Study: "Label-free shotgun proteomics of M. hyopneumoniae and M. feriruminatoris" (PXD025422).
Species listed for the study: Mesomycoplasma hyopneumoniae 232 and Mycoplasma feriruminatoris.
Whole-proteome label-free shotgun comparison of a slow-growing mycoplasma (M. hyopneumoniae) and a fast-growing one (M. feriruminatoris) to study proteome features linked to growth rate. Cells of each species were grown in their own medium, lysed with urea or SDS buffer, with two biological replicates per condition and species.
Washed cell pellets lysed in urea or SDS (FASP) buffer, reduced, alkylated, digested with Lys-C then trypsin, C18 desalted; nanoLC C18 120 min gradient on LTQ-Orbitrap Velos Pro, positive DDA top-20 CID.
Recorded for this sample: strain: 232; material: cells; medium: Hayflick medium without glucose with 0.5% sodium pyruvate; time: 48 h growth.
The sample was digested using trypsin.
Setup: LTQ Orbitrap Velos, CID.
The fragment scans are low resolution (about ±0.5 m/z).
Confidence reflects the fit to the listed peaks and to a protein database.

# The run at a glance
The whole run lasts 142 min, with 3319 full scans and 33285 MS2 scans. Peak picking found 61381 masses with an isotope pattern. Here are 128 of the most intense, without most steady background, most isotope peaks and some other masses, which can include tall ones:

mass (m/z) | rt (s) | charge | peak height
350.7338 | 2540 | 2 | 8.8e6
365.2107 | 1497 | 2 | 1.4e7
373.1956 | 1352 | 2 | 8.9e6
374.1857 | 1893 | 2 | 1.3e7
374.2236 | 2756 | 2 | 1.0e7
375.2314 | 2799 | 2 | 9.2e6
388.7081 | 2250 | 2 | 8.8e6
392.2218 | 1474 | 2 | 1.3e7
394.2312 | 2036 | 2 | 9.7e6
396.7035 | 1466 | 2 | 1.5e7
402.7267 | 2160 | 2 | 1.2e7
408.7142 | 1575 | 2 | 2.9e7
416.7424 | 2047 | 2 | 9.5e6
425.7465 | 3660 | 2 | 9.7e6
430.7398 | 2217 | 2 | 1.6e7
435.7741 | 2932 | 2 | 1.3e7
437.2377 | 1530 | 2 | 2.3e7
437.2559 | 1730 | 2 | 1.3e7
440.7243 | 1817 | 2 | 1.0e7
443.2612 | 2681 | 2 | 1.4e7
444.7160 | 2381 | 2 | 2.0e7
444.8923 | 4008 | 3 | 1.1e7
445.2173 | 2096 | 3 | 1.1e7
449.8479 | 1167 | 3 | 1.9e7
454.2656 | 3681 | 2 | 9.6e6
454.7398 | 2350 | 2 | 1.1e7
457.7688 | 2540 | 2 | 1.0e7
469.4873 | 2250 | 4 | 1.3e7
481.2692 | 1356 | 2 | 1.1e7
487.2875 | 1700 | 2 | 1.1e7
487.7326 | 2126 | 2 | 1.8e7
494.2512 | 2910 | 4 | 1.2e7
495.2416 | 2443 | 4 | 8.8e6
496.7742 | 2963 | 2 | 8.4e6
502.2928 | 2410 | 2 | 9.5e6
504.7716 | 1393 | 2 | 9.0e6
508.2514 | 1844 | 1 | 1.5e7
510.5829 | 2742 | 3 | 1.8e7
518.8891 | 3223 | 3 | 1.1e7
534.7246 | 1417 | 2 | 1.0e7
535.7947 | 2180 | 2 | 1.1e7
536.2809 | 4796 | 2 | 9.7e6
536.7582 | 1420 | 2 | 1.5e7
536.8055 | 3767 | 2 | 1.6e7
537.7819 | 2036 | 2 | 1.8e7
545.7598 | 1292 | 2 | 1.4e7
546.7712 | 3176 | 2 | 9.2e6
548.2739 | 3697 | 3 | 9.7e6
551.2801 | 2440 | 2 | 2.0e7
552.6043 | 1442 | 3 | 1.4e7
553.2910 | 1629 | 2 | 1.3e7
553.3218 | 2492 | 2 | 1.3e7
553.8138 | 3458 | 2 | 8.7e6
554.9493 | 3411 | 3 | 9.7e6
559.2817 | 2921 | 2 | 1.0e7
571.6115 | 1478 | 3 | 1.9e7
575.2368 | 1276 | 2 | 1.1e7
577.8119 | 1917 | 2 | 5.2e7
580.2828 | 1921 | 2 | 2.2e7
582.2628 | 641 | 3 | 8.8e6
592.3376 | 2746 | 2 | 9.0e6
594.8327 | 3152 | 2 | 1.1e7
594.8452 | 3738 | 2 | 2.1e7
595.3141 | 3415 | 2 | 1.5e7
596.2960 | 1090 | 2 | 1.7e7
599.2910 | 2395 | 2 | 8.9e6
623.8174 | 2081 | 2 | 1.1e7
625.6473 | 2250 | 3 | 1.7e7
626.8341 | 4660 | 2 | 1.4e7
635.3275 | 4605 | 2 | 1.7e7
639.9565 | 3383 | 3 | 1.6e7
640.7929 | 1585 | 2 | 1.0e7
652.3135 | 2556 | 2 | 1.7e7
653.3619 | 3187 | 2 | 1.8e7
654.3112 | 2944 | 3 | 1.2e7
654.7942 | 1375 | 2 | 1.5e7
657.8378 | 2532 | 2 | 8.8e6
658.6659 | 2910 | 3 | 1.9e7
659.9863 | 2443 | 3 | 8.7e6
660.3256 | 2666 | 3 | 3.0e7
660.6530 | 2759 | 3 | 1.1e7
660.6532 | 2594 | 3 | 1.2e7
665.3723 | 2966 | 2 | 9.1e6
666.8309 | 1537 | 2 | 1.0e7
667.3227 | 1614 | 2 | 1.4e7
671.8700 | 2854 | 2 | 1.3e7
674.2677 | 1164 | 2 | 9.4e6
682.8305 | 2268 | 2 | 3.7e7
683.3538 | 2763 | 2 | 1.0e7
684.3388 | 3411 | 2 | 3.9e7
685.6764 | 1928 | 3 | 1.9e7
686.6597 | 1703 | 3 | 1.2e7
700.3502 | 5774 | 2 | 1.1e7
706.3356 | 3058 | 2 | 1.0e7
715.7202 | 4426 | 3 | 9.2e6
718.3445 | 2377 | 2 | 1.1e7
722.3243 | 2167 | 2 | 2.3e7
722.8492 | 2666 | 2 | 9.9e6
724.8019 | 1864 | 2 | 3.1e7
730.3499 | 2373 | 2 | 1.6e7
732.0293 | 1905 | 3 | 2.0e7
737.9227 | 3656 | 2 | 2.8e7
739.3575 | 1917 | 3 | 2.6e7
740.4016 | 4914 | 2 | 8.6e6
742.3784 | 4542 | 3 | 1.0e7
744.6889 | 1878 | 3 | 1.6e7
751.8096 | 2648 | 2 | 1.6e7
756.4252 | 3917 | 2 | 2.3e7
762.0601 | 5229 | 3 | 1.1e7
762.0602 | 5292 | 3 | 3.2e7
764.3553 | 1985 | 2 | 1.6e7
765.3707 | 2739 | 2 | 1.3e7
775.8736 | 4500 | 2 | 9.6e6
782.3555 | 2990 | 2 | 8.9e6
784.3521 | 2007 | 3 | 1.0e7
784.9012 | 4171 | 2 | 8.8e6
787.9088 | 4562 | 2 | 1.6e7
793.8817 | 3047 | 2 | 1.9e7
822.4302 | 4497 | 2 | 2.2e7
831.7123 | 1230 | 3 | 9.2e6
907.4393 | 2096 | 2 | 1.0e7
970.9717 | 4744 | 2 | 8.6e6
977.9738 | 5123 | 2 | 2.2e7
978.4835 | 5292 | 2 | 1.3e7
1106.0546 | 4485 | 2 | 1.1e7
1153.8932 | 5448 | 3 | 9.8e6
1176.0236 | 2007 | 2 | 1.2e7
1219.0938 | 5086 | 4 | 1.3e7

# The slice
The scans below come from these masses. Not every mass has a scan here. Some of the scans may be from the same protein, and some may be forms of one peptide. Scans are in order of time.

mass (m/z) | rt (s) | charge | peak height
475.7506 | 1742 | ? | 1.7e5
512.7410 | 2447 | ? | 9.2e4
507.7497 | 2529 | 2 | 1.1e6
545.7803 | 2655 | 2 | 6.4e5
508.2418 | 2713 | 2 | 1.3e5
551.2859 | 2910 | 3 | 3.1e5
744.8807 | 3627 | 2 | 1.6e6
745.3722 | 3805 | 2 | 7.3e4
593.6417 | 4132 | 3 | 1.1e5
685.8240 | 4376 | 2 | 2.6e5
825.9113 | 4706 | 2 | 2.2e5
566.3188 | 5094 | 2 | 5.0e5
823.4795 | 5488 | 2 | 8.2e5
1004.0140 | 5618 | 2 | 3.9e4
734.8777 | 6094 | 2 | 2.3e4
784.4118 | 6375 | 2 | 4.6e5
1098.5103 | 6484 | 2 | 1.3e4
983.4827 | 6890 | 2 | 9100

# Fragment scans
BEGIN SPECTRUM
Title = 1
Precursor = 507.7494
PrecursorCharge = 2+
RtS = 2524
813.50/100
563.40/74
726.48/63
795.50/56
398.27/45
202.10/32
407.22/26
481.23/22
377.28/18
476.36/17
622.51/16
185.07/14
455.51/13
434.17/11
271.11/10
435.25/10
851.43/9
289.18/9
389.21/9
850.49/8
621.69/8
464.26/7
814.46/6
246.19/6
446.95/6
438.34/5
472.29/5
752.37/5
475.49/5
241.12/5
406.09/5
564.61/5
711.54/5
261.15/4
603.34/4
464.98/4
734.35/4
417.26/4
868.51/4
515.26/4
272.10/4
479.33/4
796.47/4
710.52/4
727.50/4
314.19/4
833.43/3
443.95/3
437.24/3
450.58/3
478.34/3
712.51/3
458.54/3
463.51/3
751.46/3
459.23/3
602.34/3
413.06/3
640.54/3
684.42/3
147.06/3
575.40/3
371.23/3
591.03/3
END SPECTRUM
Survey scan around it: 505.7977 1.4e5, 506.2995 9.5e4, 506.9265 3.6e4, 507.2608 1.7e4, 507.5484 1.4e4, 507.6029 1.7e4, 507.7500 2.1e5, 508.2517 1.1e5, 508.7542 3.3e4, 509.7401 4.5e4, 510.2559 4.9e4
Annotated peaks: [(813.50, "y7"), (563.40, "y5"), (726.48, "y6"), (398.27, "y7-H2O^2+"), (202.10, "b2"), (407.22, "y7^2+"), (377.28, "y3"), (476.36, "y4"), (185.07, "b2-NH3"), (455.51, "y8-H2O^2+"), (434.17, "b4-H2O"), (271.11, "b3-H2O"), (851.43, "b8-NH3"), (289.18, "b3"), (850.49, "b8-H2O"), (464.26, "y8^2+"), (814.46, "y7 iso1"), (246.19, "y2"), (752.37, "b7-NH3"), (261.15, "a3"), (868.51, "b8"), (727.50, "y6 iso1"), (751.46, "b7-H2O")]
Leading candidate: SNSYSVMVK, very high, 99%
Source protein: ATPase dynein-related AAA domain-containing protein (mhp696, Q5ZZL2, Mesomycoplasma hyopneumoniae)

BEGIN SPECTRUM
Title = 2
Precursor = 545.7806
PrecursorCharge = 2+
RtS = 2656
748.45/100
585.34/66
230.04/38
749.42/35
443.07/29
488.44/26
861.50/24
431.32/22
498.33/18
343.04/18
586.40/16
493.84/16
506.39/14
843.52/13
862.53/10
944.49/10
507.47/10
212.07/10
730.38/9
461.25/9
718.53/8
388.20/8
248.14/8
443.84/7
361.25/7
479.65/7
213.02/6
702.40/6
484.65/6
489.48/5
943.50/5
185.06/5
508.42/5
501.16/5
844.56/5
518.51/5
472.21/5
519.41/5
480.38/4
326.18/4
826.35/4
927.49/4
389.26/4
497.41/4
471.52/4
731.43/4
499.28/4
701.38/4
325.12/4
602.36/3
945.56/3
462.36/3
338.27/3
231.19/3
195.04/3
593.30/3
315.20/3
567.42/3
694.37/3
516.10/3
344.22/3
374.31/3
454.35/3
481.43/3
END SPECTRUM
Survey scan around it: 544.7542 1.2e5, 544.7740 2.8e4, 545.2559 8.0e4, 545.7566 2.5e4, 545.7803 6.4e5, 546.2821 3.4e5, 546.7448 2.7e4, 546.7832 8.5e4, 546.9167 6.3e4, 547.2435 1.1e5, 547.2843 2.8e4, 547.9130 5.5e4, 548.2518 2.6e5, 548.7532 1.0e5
Annotated peaks: [(748.45, "y6"), (585.34, "y5"), (230.04, "b2"), (749.42, "y6 iso1"), (488.44, "y8^2+"), (861.50, "y7"), (431.32, "y7^2+"), (498.33, "y4"), (343.04, "b3"), (586.40, "y5 iso1"), (506.39, "b4"), (843.52, "b7 or y7-H2O"), (862.53, "y7 iso1"), (944.49, "b8"), (212.07, "b2-H2O"), (730.38, "b6"), (248.14, "y2"), (361.25, "y3"), (480.38, "y4-H2O"), (326.18, "b3-NH3"), (826.35, "b7-NH3"), (927.49, "b8-NH3"), (499.28, "y4 iso1"), (325.12, "b3-H2O"), (945.56, "b8 iso1"), (593.30, "b5"), (315.20, "a3"), (567.42, "y5-H2O")]
Leading candidate: DNLYSHITK, very high, 99%
Source protein: ATPase dynein-related AAA domain-containing protein (mhp696, Q5ZZL2, Mesomycoplasma hyopneumoniae)

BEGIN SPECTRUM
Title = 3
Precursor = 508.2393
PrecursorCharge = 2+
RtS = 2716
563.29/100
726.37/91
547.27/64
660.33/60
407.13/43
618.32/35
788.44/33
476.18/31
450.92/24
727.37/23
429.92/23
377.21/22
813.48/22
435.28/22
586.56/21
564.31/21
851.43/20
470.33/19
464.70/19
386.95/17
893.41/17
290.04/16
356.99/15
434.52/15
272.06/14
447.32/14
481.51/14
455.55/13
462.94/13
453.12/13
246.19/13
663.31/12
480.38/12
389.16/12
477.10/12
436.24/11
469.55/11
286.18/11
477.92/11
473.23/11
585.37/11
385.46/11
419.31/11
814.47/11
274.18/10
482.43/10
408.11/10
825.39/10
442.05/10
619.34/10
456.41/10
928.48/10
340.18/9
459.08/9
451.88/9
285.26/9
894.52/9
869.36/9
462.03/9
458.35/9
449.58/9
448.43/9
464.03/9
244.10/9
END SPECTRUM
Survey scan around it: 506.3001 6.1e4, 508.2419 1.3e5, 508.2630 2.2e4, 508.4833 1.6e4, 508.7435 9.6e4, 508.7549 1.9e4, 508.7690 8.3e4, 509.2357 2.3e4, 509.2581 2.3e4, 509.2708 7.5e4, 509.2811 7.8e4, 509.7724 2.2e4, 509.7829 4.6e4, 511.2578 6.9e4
Relative to scan 1, the neutral mass is about 0.98 Da heavier. The peaks in common include scan 1's y2, y3, y4, y5, y6, y7, y7^2+ and y8^2+.
Annotated peaks: [(563.29, "y5"), (726.37, "y6"), (407.13, "y7^2+"), (476.18, "y4"), (727.37, "y6 iso1"), (377.21, "y3"), (813.48, "y7"), (564.31, "y5 iso1"), (464.70, "y8^2+"), (290.04, "b3"), (272.06, "b3-H2O"), (453.12, "b4"), (246.19, "y2"), (477.10, "y4 iso1"), (814.47, "y7 iso1"), (928.48, "y8"), (869.36, "b8")]
Leading candidate: SN[+0.9840]SYSVMVK, very high, 98%
Source protein: ATPase dynein-related AAA domain-containing protein (mhp696, Q5ZZL2, Mesomycoplasma hyopneumoniae)

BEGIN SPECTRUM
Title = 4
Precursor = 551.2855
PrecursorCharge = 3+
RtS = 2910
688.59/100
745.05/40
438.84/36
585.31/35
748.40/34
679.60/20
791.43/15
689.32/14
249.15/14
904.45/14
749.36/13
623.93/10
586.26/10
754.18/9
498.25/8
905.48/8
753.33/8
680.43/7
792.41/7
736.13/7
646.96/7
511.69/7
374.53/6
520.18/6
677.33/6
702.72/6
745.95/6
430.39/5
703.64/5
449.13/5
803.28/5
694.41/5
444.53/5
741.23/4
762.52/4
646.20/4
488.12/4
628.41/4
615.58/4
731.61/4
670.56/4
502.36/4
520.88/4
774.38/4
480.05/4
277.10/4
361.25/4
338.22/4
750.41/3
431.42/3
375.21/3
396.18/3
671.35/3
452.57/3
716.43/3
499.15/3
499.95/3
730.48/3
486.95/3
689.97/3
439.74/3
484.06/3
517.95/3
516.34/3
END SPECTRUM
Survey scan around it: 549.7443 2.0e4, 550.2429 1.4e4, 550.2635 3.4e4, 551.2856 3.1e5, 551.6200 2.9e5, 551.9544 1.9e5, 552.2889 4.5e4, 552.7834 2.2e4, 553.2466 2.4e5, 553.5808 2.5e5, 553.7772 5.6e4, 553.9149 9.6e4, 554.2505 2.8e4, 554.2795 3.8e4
Compared with scan 2, this peptide measures about 561.29 Da heavier. The peaks in common include scan 2's y3, y4, y5 and y6. Moved by the same mass: scan 2's b2 to 791.43 (b6 here), b3 to 904.45 (b7 here).
Annotated peaks: [(688.59, "y11^2+"), (745.05, "y12^2+"), (585.31, "y5"), (748.40, "y6"), (679.60, "y11-H2O^2+"), (791.43, "b6"), (249.15, "a2"), (904.45, "b7"), (749.36, "y6 iso1"), (623.93, "y10^2+"), (586.26, "y5 iso1"), (498.25, "y4"), (905.48, "b7 iso1"), (753.33, "b12^2+"), (792.41, "b6 iso1"), (677.33, "b5"), (277.10, "b2"), (361.25, "y3"), (396.18, "b6^2+"), (499.15, "y4 iso1")]
Leading candidate: YLERDNLYSHITK, very high, 99%
Source protein: ATPase dynein-related AAA domain-containing protein (mhp696, Q5ZZL2, Mesomycoplasma hyopneumoniae)

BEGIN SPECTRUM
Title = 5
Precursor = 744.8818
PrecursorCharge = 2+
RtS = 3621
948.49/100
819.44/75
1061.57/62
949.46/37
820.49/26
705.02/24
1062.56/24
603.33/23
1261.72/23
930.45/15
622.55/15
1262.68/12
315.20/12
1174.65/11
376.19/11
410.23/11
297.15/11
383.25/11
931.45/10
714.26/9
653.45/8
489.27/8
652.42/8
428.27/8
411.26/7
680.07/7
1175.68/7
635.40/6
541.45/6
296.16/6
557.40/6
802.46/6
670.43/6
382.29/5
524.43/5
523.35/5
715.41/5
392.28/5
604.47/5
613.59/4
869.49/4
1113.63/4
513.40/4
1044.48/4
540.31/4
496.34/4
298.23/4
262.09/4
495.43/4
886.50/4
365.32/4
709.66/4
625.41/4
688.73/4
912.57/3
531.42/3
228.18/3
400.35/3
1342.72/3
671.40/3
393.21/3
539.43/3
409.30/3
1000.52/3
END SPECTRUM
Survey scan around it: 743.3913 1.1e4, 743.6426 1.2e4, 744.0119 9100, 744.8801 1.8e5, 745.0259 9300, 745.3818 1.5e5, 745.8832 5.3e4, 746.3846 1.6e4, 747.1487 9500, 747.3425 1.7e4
Annotated peaks: [(948.49, "y8"), (819.44, "y7"), (1061.57, "y9"), (949.46, "y8 iso1"), (820.49, "y7 iso1"), (1062.56, "y9 iso1"), (603.33, "y5"), (1261.72, "y11"), (930.45, "y8-H2O"), (622.55, "y11-H2O^2+"), (1262.68, "y11 iso1"), (315.20, "b3"), (1174.65, "y10"), (376.19, "y3"), (410.23, "b4-H2O"), (297.15, "b3-H2O"), (653.45, "b6-NH3"), (489.27, "y4"), (652.42, "b6-H2O"), (428.27, "b4"), (1175.68, "y10 iso1"), (541.45, "b5"), (802.46, "y7-NH3"), (670.43, "b6"), (524.43, "b5-NH3"), (523.35, "b5-H2O"), (604.47, "y5 iso1"), (869.49, "b8-NH3"), (1113.63, "b10"), (513.40, "a5"), (1044.48, "y9-NH3"), (262.09, "y2"), (886.50, "b8"), (531.42, "y9^2+"), (228.18, "b2"), (400.35, "a4"), (1342.72, "b12"), (671.40, "b6 iso1"), (1000.52, "b9")]
Leading candidate: LNSLLESENLNDK, very high, 99%
Source protein: ATPase dynein-related AAA domain-containing protein (mhp696, Q5ZZL2, Mesomycoplasma hyopneumoniae)

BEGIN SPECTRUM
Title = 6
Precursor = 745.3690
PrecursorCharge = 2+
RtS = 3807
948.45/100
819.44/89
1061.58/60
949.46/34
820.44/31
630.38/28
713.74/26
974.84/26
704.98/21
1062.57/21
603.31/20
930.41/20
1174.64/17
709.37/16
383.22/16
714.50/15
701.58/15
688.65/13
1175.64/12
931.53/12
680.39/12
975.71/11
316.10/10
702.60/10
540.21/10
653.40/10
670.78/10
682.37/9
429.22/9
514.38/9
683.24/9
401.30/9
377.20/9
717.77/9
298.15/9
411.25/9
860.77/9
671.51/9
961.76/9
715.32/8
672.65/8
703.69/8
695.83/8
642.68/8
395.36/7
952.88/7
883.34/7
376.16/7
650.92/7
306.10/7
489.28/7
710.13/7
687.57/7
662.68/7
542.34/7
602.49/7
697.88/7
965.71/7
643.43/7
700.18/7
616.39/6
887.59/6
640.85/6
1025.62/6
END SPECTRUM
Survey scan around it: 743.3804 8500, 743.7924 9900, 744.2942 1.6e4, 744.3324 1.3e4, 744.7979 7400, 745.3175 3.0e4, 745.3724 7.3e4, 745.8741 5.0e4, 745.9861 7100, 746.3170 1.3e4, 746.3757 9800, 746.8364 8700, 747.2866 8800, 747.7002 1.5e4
Against scan 5, this peptide measures about 0.97 Da heavier. Shared peaks include that scan's y3, y4, y5, y7, y8, y9 and y10.
Annotated peaks: [(948.45, "y8"), (819.44, "y7"), (1061.58, "y9"), (949.46, "y8 iso1"), (820.44, "y7 iso1"), (1062.57, "y9 iso1"), (603.31, "y5"), (930.41, "y8-H2O"), (1174.64, "y10"), (1175.64, "y10 iso1"), (931.53, "y8-H2O iso1"), (316.10, "b3"), (653.40, "b6-H2O"), (429.22, "b4"), (514.38, "a5"), (401.30, "a4"), (298.15, "b3-H2O"), (411.25, "b4-H2O"), (671.51, "b6"), (376.16, "y3"), (489.28, "y4"), (542.34, "b5"), (643.43, "a6"), (887.59, "b8")]
Leading candidate: LN[+0.9840]SLLESENLNDK, high, 95%
Source protein: ATPase dynein-related AAA domain-containing protein (mhp696, Q5ZZL2, Mesomycoplasma hyopneumoniae)

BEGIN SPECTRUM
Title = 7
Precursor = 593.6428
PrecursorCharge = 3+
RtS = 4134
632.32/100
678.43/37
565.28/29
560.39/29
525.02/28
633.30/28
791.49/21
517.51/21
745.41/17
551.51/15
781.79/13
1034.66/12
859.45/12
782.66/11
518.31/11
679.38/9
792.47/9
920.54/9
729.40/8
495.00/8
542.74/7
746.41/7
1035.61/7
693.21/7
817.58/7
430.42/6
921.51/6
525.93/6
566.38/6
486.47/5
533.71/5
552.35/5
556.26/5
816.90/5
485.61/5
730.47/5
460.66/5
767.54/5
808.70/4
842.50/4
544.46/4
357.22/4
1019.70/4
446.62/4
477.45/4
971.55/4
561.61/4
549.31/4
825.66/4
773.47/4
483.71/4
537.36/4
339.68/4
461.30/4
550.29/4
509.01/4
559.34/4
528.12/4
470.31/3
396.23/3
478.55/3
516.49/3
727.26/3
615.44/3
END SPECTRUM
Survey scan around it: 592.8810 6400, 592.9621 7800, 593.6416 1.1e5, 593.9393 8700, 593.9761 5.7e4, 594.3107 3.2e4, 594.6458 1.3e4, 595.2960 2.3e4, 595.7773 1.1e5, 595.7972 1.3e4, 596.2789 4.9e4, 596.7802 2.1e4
Annotated peaks: [(632.32, "y6"), (678.43, "b5"), (565.28, "b4"), (633.30, "y6 iso1"), (791.49, "b6"), (745.41, "y7"), (551.51, "y10^2+"), (781.79, "b13^2+"), (1034.66, "b8"), (859.45, "y8"), (679.38, "b5 iso1"), (792.47, "b6 iso1"), (920.54, "b7"), (746.41, "y7 iso1"), (1035.61, "b8 iso1"), (430.42, "y8^2+"), (921.51, "b7 iso1"), (566.38, "b4 iso1"), (773.47, "b6-H2O")]
Leading candidate: KYC[+57.0215]LILENIDNNAAK, very high, 99%
Source protein: ATPase dynein-related AAA domain-containing protein (mhp696, Q5ZZL2, Mesomycoplasma hyopneumoniae)

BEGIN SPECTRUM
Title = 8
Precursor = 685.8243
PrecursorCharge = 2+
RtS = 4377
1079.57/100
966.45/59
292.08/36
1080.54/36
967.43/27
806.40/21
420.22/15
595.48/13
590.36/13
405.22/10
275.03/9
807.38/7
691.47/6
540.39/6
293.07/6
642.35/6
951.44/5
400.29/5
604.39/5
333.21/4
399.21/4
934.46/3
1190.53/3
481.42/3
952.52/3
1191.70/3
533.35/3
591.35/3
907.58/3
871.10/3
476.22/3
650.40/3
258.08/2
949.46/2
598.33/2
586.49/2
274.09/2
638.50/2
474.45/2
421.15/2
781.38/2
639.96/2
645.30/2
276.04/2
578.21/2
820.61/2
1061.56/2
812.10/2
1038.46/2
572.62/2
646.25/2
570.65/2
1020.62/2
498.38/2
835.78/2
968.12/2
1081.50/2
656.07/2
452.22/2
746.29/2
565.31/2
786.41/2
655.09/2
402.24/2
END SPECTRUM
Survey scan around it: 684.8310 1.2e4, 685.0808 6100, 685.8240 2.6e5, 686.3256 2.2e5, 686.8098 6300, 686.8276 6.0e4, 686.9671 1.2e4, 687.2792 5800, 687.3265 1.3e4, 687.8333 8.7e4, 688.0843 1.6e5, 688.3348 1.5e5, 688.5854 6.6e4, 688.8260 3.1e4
Annotated peaks: [(1079.57, "y9"), (966.45, "y8"), (292.08, "b2"), (1080.54, "y9 iso1"), (967.43, "y8 iso1"), (806.40, "y7"), (420.22, "y3"), (595.48, "y10-H2O^2+"), (590.36, "y5"), (405.22, "b3"), (275.03, "b2-NH3"), (807.38, "y7 iso1"), (691.47, "y6"), (540.39, "y9^2+"), (951.44, "b8"), (604.39, "y10^2+"), (333.21, "y2"), (934.46, "b8-NH3"), (1190.53, "y10-NH3"), (952.52, "b8 iso1"), (1191.70, "y10-NH3 iso1"), (533.35, "y4"), (591.35, "y5 iso1"), (949.46, "y8-NH3"), (274.09, "b2-H2O"), (421.15, "y3 iso1"), (781.38, "b6"), (1038.46, "b9")]
Leading candidate: YQIC[+57.0215]DTGLSWK, very high, 99%
Source protein: ATPase dynein-related AAA domain-containing protein (mhp696, Q5ZZL2, Mesomycoplasma hyopneumoniae)

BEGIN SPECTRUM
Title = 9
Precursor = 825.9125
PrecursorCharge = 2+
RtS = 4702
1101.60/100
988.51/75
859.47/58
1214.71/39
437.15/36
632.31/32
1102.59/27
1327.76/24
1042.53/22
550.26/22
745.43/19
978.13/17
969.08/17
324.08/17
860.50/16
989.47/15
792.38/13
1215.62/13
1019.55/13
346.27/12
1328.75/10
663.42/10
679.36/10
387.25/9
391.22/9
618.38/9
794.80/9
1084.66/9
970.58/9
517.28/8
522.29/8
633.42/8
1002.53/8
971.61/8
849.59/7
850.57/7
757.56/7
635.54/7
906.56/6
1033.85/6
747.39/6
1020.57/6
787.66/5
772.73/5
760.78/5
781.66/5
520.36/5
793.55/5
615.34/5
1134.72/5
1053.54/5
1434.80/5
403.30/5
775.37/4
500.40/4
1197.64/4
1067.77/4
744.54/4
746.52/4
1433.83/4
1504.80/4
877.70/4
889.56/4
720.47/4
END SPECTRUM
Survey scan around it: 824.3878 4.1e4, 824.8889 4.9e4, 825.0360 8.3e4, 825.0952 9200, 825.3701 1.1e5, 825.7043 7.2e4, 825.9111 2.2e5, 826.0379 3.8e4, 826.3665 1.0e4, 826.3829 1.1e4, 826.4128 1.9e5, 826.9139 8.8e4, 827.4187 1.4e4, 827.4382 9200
Against scan 7, this peptide measures about 128.10 Da lighter. The peaks in common include that scan's y6, y7 and y8. Shifted by that mass: that scan's b4 to 437.15 (b3 here), b5 to 550.26 (b4 here), b6 to 663.42 (b5 here), b7 to 792.38 (b6 here), b8 to 906.56 (b7 here).
Annotated peaks: [(1101.60, "y10"), (988.51, "y9"), (859.47, "y8"), (1214.71, "y11"), (437.15, "b3"), (632.31, "y6"), (1102.59, "y10 iso1"), (1327.76, "y12"), (550.26, "b4"), (745.43, "y7"), (324.08, "b2"), (860.50, "y8 iso1"), (989.47, "y9 iso1"), (792.38, "b6"), (1215.62, "y11 iso1"), (1019.55, "b8"), (1328.75, "y12 iso1"), (663.42, "b5"), (1084.66, "y10-NH3"), (970.58, "y9-H2O"), (517.28, "y5"), (522.29, "a4"), (633.42, "y6 iso1"), (1002.53, "b8-NH3"), (635.54, "a5"), (906.56, "b7"), (1020.57, "b8 iso1"), (793.55, "b6 iso1"), (615.34, "y6-NH3"), (1134.72, "b9"), (1434.80, "b12 iso1"), (403.30, "y4"), (775.37, "b6-NH3"), (500.40, "y5-NH3"), (1197.64, "y11-NH3"), (744.54, "y13^2+"), (746.52, "y7 iso1"), (1433.83, "b12"), (1504.80, "b13"), (889.56, "b7-NH3")]
Leading candidate: YC[+57.0215]LILENIDNNAAK, very high, 99%
Source protein: ATPase dynein-related AAA domain-containing protein (mhp696, Q5ZZL2, Mesomycoplasma hyopneumoniae)

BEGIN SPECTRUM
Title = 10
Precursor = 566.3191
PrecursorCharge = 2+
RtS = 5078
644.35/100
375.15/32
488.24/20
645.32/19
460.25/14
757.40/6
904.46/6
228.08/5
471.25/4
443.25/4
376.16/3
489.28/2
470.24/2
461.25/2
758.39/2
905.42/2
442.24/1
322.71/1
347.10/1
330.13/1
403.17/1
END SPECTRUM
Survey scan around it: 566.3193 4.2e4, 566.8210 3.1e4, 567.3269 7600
Annotated peaks: [(644.35, "y6"), (375.15, "b3"), (488.24, "b4"), (645.32, "y6 iso1"), (460.25, "a4"), (757.40, "y7"), (904.46, "y8"), (471.25, "b4-NH3"), (489.28, "b4 iso1"), (470.24, "b4-H2O"), (758.39, "y7 iso1"), (905.42, "y8 iso1")]
Leading candidate: LNFIPGPFAR, high, 85%; something unlisted, very low, 15%
Source protein: ATPase dynein-related AAA domain-containing protein (mhp696, Q5ZZL2, Mesomycoplasma hyopneumoniae)

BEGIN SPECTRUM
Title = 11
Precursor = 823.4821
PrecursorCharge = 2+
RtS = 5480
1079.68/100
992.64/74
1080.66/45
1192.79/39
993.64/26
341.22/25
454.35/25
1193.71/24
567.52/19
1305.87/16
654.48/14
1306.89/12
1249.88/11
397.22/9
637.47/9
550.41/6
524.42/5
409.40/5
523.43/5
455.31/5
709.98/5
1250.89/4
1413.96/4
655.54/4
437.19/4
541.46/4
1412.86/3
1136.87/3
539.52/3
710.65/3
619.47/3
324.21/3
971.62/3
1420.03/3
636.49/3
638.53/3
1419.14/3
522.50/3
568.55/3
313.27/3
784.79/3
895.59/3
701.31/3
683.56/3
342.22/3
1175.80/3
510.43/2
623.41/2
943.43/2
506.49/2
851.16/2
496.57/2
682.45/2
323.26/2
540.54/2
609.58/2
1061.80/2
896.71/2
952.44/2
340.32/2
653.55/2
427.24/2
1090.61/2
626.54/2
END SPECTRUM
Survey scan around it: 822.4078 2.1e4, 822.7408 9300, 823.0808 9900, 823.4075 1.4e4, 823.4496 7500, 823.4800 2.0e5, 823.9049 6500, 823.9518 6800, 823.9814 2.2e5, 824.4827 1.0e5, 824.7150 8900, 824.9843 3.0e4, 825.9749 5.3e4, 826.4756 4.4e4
Annotated peaks: [(1079.68, "y10"), (992.64, "y9"), (1080.66, "y10 iso1"), (1192.79, "y11"), (993.64, "y9 iso1"), (341.22, "b3"), (454.35, "b4"), (1193.71, "y11 iso1"), (567.52, "b5"), (1305.87, "y12"), (654.48, "b6"), (1306.89, "y12 iso1"), (1249.88, "b12"), (397.22, "y3"), (637.47, "b6-NH3"), (550.41, "b5-NH3"), (455.31, "b4 iso1"), (709.98, "y13^2+"), (1250.89, "b12 iso1"), (655.54, "b6 iso1"), (1412.86, "b13"), (1136.87, "b11"), (539.52, "a5"), (324.21, "b3-NH3"), (636.49, "b6-H2O"), (638.53, "b6-NH3 iso1"), (568.55, "b5 iso1"), (313.27, "a3"), (895.59, "y8"), (1175.80, "y11-NH3"), (510.43, "y4"), (623.41, "y5"), (323.26, "b3-H2O"), (896.71, "y8 iso1")]
Leading candidate: NLLLISPSANLIYSK, very high, 99%
Source protein: ATPase dynein-related AAA domain-containing protein (mhp696, Q5ZZL2, Mesomycoplasma hyopneumoniae)

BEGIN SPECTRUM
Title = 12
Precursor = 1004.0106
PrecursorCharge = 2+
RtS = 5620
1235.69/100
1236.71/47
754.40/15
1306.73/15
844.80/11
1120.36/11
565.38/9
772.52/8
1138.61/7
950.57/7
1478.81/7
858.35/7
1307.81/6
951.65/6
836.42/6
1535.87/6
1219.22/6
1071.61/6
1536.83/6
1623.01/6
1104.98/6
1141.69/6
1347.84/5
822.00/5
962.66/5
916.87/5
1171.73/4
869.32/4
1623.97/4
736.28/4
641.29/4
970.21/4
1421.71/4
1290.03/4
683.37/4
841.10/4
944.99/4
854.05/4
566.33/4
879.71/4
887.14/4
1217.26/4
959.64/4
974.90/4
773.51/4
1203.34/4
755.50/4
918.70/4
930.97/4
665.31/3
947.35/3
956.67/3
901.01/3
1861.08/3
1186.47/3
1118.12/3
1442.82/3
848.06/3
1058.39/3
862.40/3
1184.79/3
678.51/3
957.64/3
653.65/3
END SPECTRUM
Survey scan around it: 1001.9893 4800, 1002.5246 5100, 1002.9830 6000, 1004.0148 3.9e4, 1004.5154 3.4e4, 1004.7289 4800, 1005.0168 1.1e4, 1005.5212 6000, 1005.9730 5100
Annotated peaks: -
Leading candidate: unidentified

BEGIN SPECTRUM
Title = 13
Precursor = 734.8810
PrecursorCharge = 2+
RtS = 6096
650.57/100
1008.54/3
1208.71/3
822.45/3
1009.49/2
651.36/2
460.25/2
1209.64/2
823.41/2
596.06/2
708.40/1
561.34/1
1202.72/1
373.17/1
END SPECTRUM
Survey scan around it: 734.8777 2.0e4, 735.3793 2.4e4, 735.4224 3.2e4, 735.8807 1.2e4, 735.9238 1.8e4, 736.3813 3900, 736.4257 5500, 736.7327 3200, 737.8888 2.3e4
Annotated peaks: [(1008.54, "y8"), (1208.71, "y10"), (822.45, "y7"), (460.25, "y4"), (1209.64, "y10 iso1"), (823.41, "y7 iso1"), (708.40, "y6"), (561.34, "y5"), (373.17, "y3")]
Leading candidate: LFSLWNFTSPEK, high, 90%
Source protein: ATPase dynein-related AAA domain-containing protein (mhp696, Q5ZZL2, Mesomycoplasma hyopneumoniae)

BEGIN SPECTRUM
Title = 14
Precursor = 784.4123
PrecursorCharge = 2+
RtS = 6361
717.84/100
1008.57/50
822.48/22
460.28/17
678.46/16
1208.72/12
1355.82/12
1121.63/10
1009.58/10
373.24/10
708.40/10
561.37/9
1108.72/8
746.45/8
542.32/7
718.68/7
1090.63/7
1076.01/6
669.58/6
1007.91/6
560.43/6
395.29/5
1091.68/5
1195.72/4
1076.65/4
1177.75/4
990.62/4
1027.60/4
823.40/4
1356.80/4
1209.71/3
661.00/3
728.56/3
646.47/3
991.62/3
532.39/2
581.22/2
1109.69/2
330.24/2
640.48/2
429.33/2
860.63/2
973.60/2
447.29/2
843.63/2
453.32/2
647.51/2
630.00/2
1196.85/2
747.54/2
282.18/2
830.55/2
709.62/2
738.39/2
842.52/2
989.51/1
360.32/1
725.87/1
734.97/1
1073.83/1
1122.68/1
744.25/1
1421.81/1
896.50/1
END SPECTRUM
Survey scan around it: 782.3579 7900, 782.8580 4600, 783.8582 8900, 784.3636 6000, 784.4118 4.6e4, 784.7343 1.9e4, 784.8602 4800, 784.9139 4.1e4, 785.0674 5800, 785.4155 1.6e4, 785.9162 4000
Relative to scan 13, this peptide measures about 99.06 Da heavier. The peaks in common include that scan's y3, y4, y5, y6, y7, y8 and y10.
Annotated peaks: [(1008.57, "y8"), (822.48, "y7"), (460.28, "y4"), (678.46, "y11^2+"), (1208.72, "y10"), (1355.82, "y11"), (1121.63, "y9"), (1009.58, "y8 iso1"), (373.24, "y3"), (708.40, "y6"), (561.37, "y5"), (1108.72, "b9"), (746.45, "b6"), (542.32, "b5-H2O"), (1090.63, "b9-H2O"), (560.43, "b5"), (1195.72, "b10"), (1177.75, "b10-H2O"), (823.40, "y7 iso1"), (1356.80, "y11 iso1"), (1209.71, "y10 iso1"), (728.56, "b6-H2O"), (532.39, "a5"), (1109.69, "b9 iso1"), (429.33, "b4-H2O"), (860.63, "b7"), (447.29, "b4"), (843.63, "b7-NH3"), (1196.85, "b10 iso1"), (747.54, "b6 iso1"), (842.52, "b7-H2O"), (360.32, "b3"), (1122.68, "y9 iso1"), (1421.81, "b12")]
Leading candidate: VLFSLWNFTSPEK, very high, 99%
Source protein: ATPase dynein-related AAA domain-containing protein (mhp696, Q5ZZL2, Mesomycoplasma hyopneumoniae)

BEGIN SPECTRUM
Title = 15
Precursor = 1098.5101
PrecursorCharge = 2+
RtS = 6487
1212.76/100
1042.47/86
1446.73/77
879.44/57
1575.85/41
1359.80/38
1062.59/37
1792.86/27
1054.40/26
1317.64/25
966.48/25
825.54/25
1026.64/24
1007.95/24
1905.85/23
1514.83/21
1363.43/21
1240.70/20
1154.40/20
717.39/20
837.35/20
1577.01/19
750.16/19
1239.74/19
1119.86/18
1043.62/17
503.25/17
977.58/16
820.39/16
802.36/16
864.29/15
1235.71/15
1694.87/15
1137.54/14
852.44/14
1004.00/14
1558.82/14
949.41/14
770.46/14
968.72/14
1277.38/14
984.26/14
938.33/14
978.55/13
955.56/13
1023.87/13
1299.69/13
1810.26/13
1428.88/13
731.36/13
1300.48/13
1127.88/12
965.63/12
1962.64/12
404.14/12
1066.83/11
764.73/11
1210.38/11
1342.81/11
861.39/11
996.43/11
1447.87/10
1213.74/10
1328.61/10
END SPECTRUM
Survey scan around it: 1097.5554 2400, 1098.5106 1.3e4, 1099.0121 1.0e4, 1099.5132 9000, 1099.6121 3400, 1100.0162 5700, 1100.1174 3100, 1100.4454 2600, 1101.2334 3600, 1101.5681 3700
Annotated peaks: [(1212.76, "y11"), (1042.47, "y9"), (1446.73, "y13"), (879.44, "y8"), (1575.85, "y14"), (1359.80, "y12"), (1792.86, "b15"), (1317.64, "b11"), (966.48, "b8-H2O"), (1905.85, "b16"), (1154.40, "b10"), (837.35, "b7"), (1577.01, "y14 iso1"), (750.16, "b6"), (1043.62, "y9 iso1"), (503.25, "y5"), (820.39, "b7-NH3"), (1137.54, "b10-NH3"), (1558.82, "y14-NH3"), (984.26, "b8"), (1299.69, "b11-H2O"), (404.14, "y4"), (861.39, "y8-H2O"), (1447.87, "y13 iso1"), (1213.74, "y11 iso1")]
Leading candidate: DDYNLESFIGYNDFVLGSK, very high, 98%
Source protein: ATPase dynein-related AAA domain-containing protein (mhp696, Q5ZZL2, Mesomycoplasma hyopneumoniae)

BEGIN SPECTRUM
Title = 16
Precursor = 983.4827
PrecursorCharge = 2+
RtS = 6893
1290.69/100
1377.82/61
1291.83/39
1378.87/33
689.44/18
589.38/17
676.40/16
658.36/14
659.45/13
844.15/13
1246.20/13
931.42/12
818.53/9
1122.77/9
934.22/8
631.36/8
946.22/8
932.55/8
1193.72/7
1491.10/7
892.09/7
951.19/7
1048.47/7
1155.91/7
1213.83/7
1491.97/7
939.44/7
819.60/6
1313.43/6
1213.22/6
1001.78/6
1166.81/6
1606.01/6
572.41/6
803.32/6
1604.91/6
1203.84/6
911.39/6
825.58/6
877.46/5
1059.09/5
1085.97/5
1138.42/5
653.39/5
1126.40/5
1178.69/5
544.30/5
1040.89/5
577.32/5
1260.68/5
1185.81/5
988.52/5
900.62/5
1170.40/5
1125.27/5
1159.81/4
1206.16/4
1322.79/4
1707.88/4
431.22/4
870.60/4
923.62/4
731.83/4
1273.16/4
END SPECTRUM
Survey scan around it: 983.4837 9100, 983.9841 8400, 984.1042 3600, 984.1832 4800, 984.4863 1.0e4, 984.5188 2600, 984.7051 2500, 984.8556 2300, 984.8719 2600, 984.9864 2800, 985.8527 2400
Annotated peaks: [(1290.69, "y10"), (1377.82, "y11"), (1291.83, "y10 iso1"), (1378.87, "y11 iso1"), (689.44, "y5"), (589.38, "b5"), (676.40, "b6"), (658.36, "b6-H2O"), (931.42, "y7"), (818.53, "y6"), (932.55, "y7 iso1"), (1193.72, "y9"), (1606.01, "y13 iso1"), (572.41, "b5-NH3"), (1604.91, "y13"), (1260.68, "b11-NH3"), (870.60, "b8-H2O")]
Leading candidate: DFVNLSPDFLENWEIK, very high, 99%
Source protein: ATPase dynein-related AAA domain-containing protein (mhp696, Q5ZZL2, Mesomycoplasma hyopneumoniae)

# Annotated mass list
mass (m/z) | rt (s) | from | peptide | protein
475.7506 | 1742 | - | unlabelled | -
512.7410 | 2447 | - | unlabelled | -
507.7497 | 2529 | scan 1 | SNSYSVMVK | mhp696
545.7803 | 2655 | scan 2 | DNLYSHITK | mhp696
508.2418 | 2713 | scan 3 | SN[+0.9840]SYSVMVK | mhp696
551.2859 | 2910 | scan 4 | YLERDNLYSHITK | mhp696
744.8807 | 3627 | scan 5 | LNSLLESENLNDK | mhp696
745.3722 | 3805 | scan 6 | LN[+0.9840]SLLESENLNDK | mhp696
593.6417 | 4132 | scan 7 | KYC[+57.0215]LILENIDNNAAK | mhp696
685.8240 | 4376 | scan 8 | YQIC[+57.0215]DTGLSWK | mhp696
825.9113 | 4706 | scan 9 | YC[+57.0215]LILENIDNNAAK | mhp696
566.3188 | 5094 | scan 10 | LNFIPGPFAR | mhp696
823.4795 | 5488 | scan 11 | NLLLISPSANLIYSK | mhp696
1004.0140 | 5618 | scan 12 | unlabelled | -
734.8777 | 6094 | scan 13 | LFSLWNFTSPEK | mhp696
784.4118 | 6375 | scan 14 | VLFSLWNFTSPEK | mhp696
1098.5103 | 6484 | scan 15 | DDYNLESFIGYNDFVLGSK | mhp696
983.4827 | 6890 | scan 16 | DFVNLSPDFLENWEIK | mhp696

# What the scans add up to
- Scans 1, 2, 3, 4, 5, 6, 7, 8, 9, 10, 11, 13, 14, 15 and 16: 13 peptides of ATPase dynein-related AAA domain-containing protein (mhp696, Q5ZZL2, Mesomycoplasma hyopneumoniae). These scans cover residues 587-601, 623-641, 644-653, 665-679, 737-776, 782-794, 816-828 and 835-843 of its 867 residues.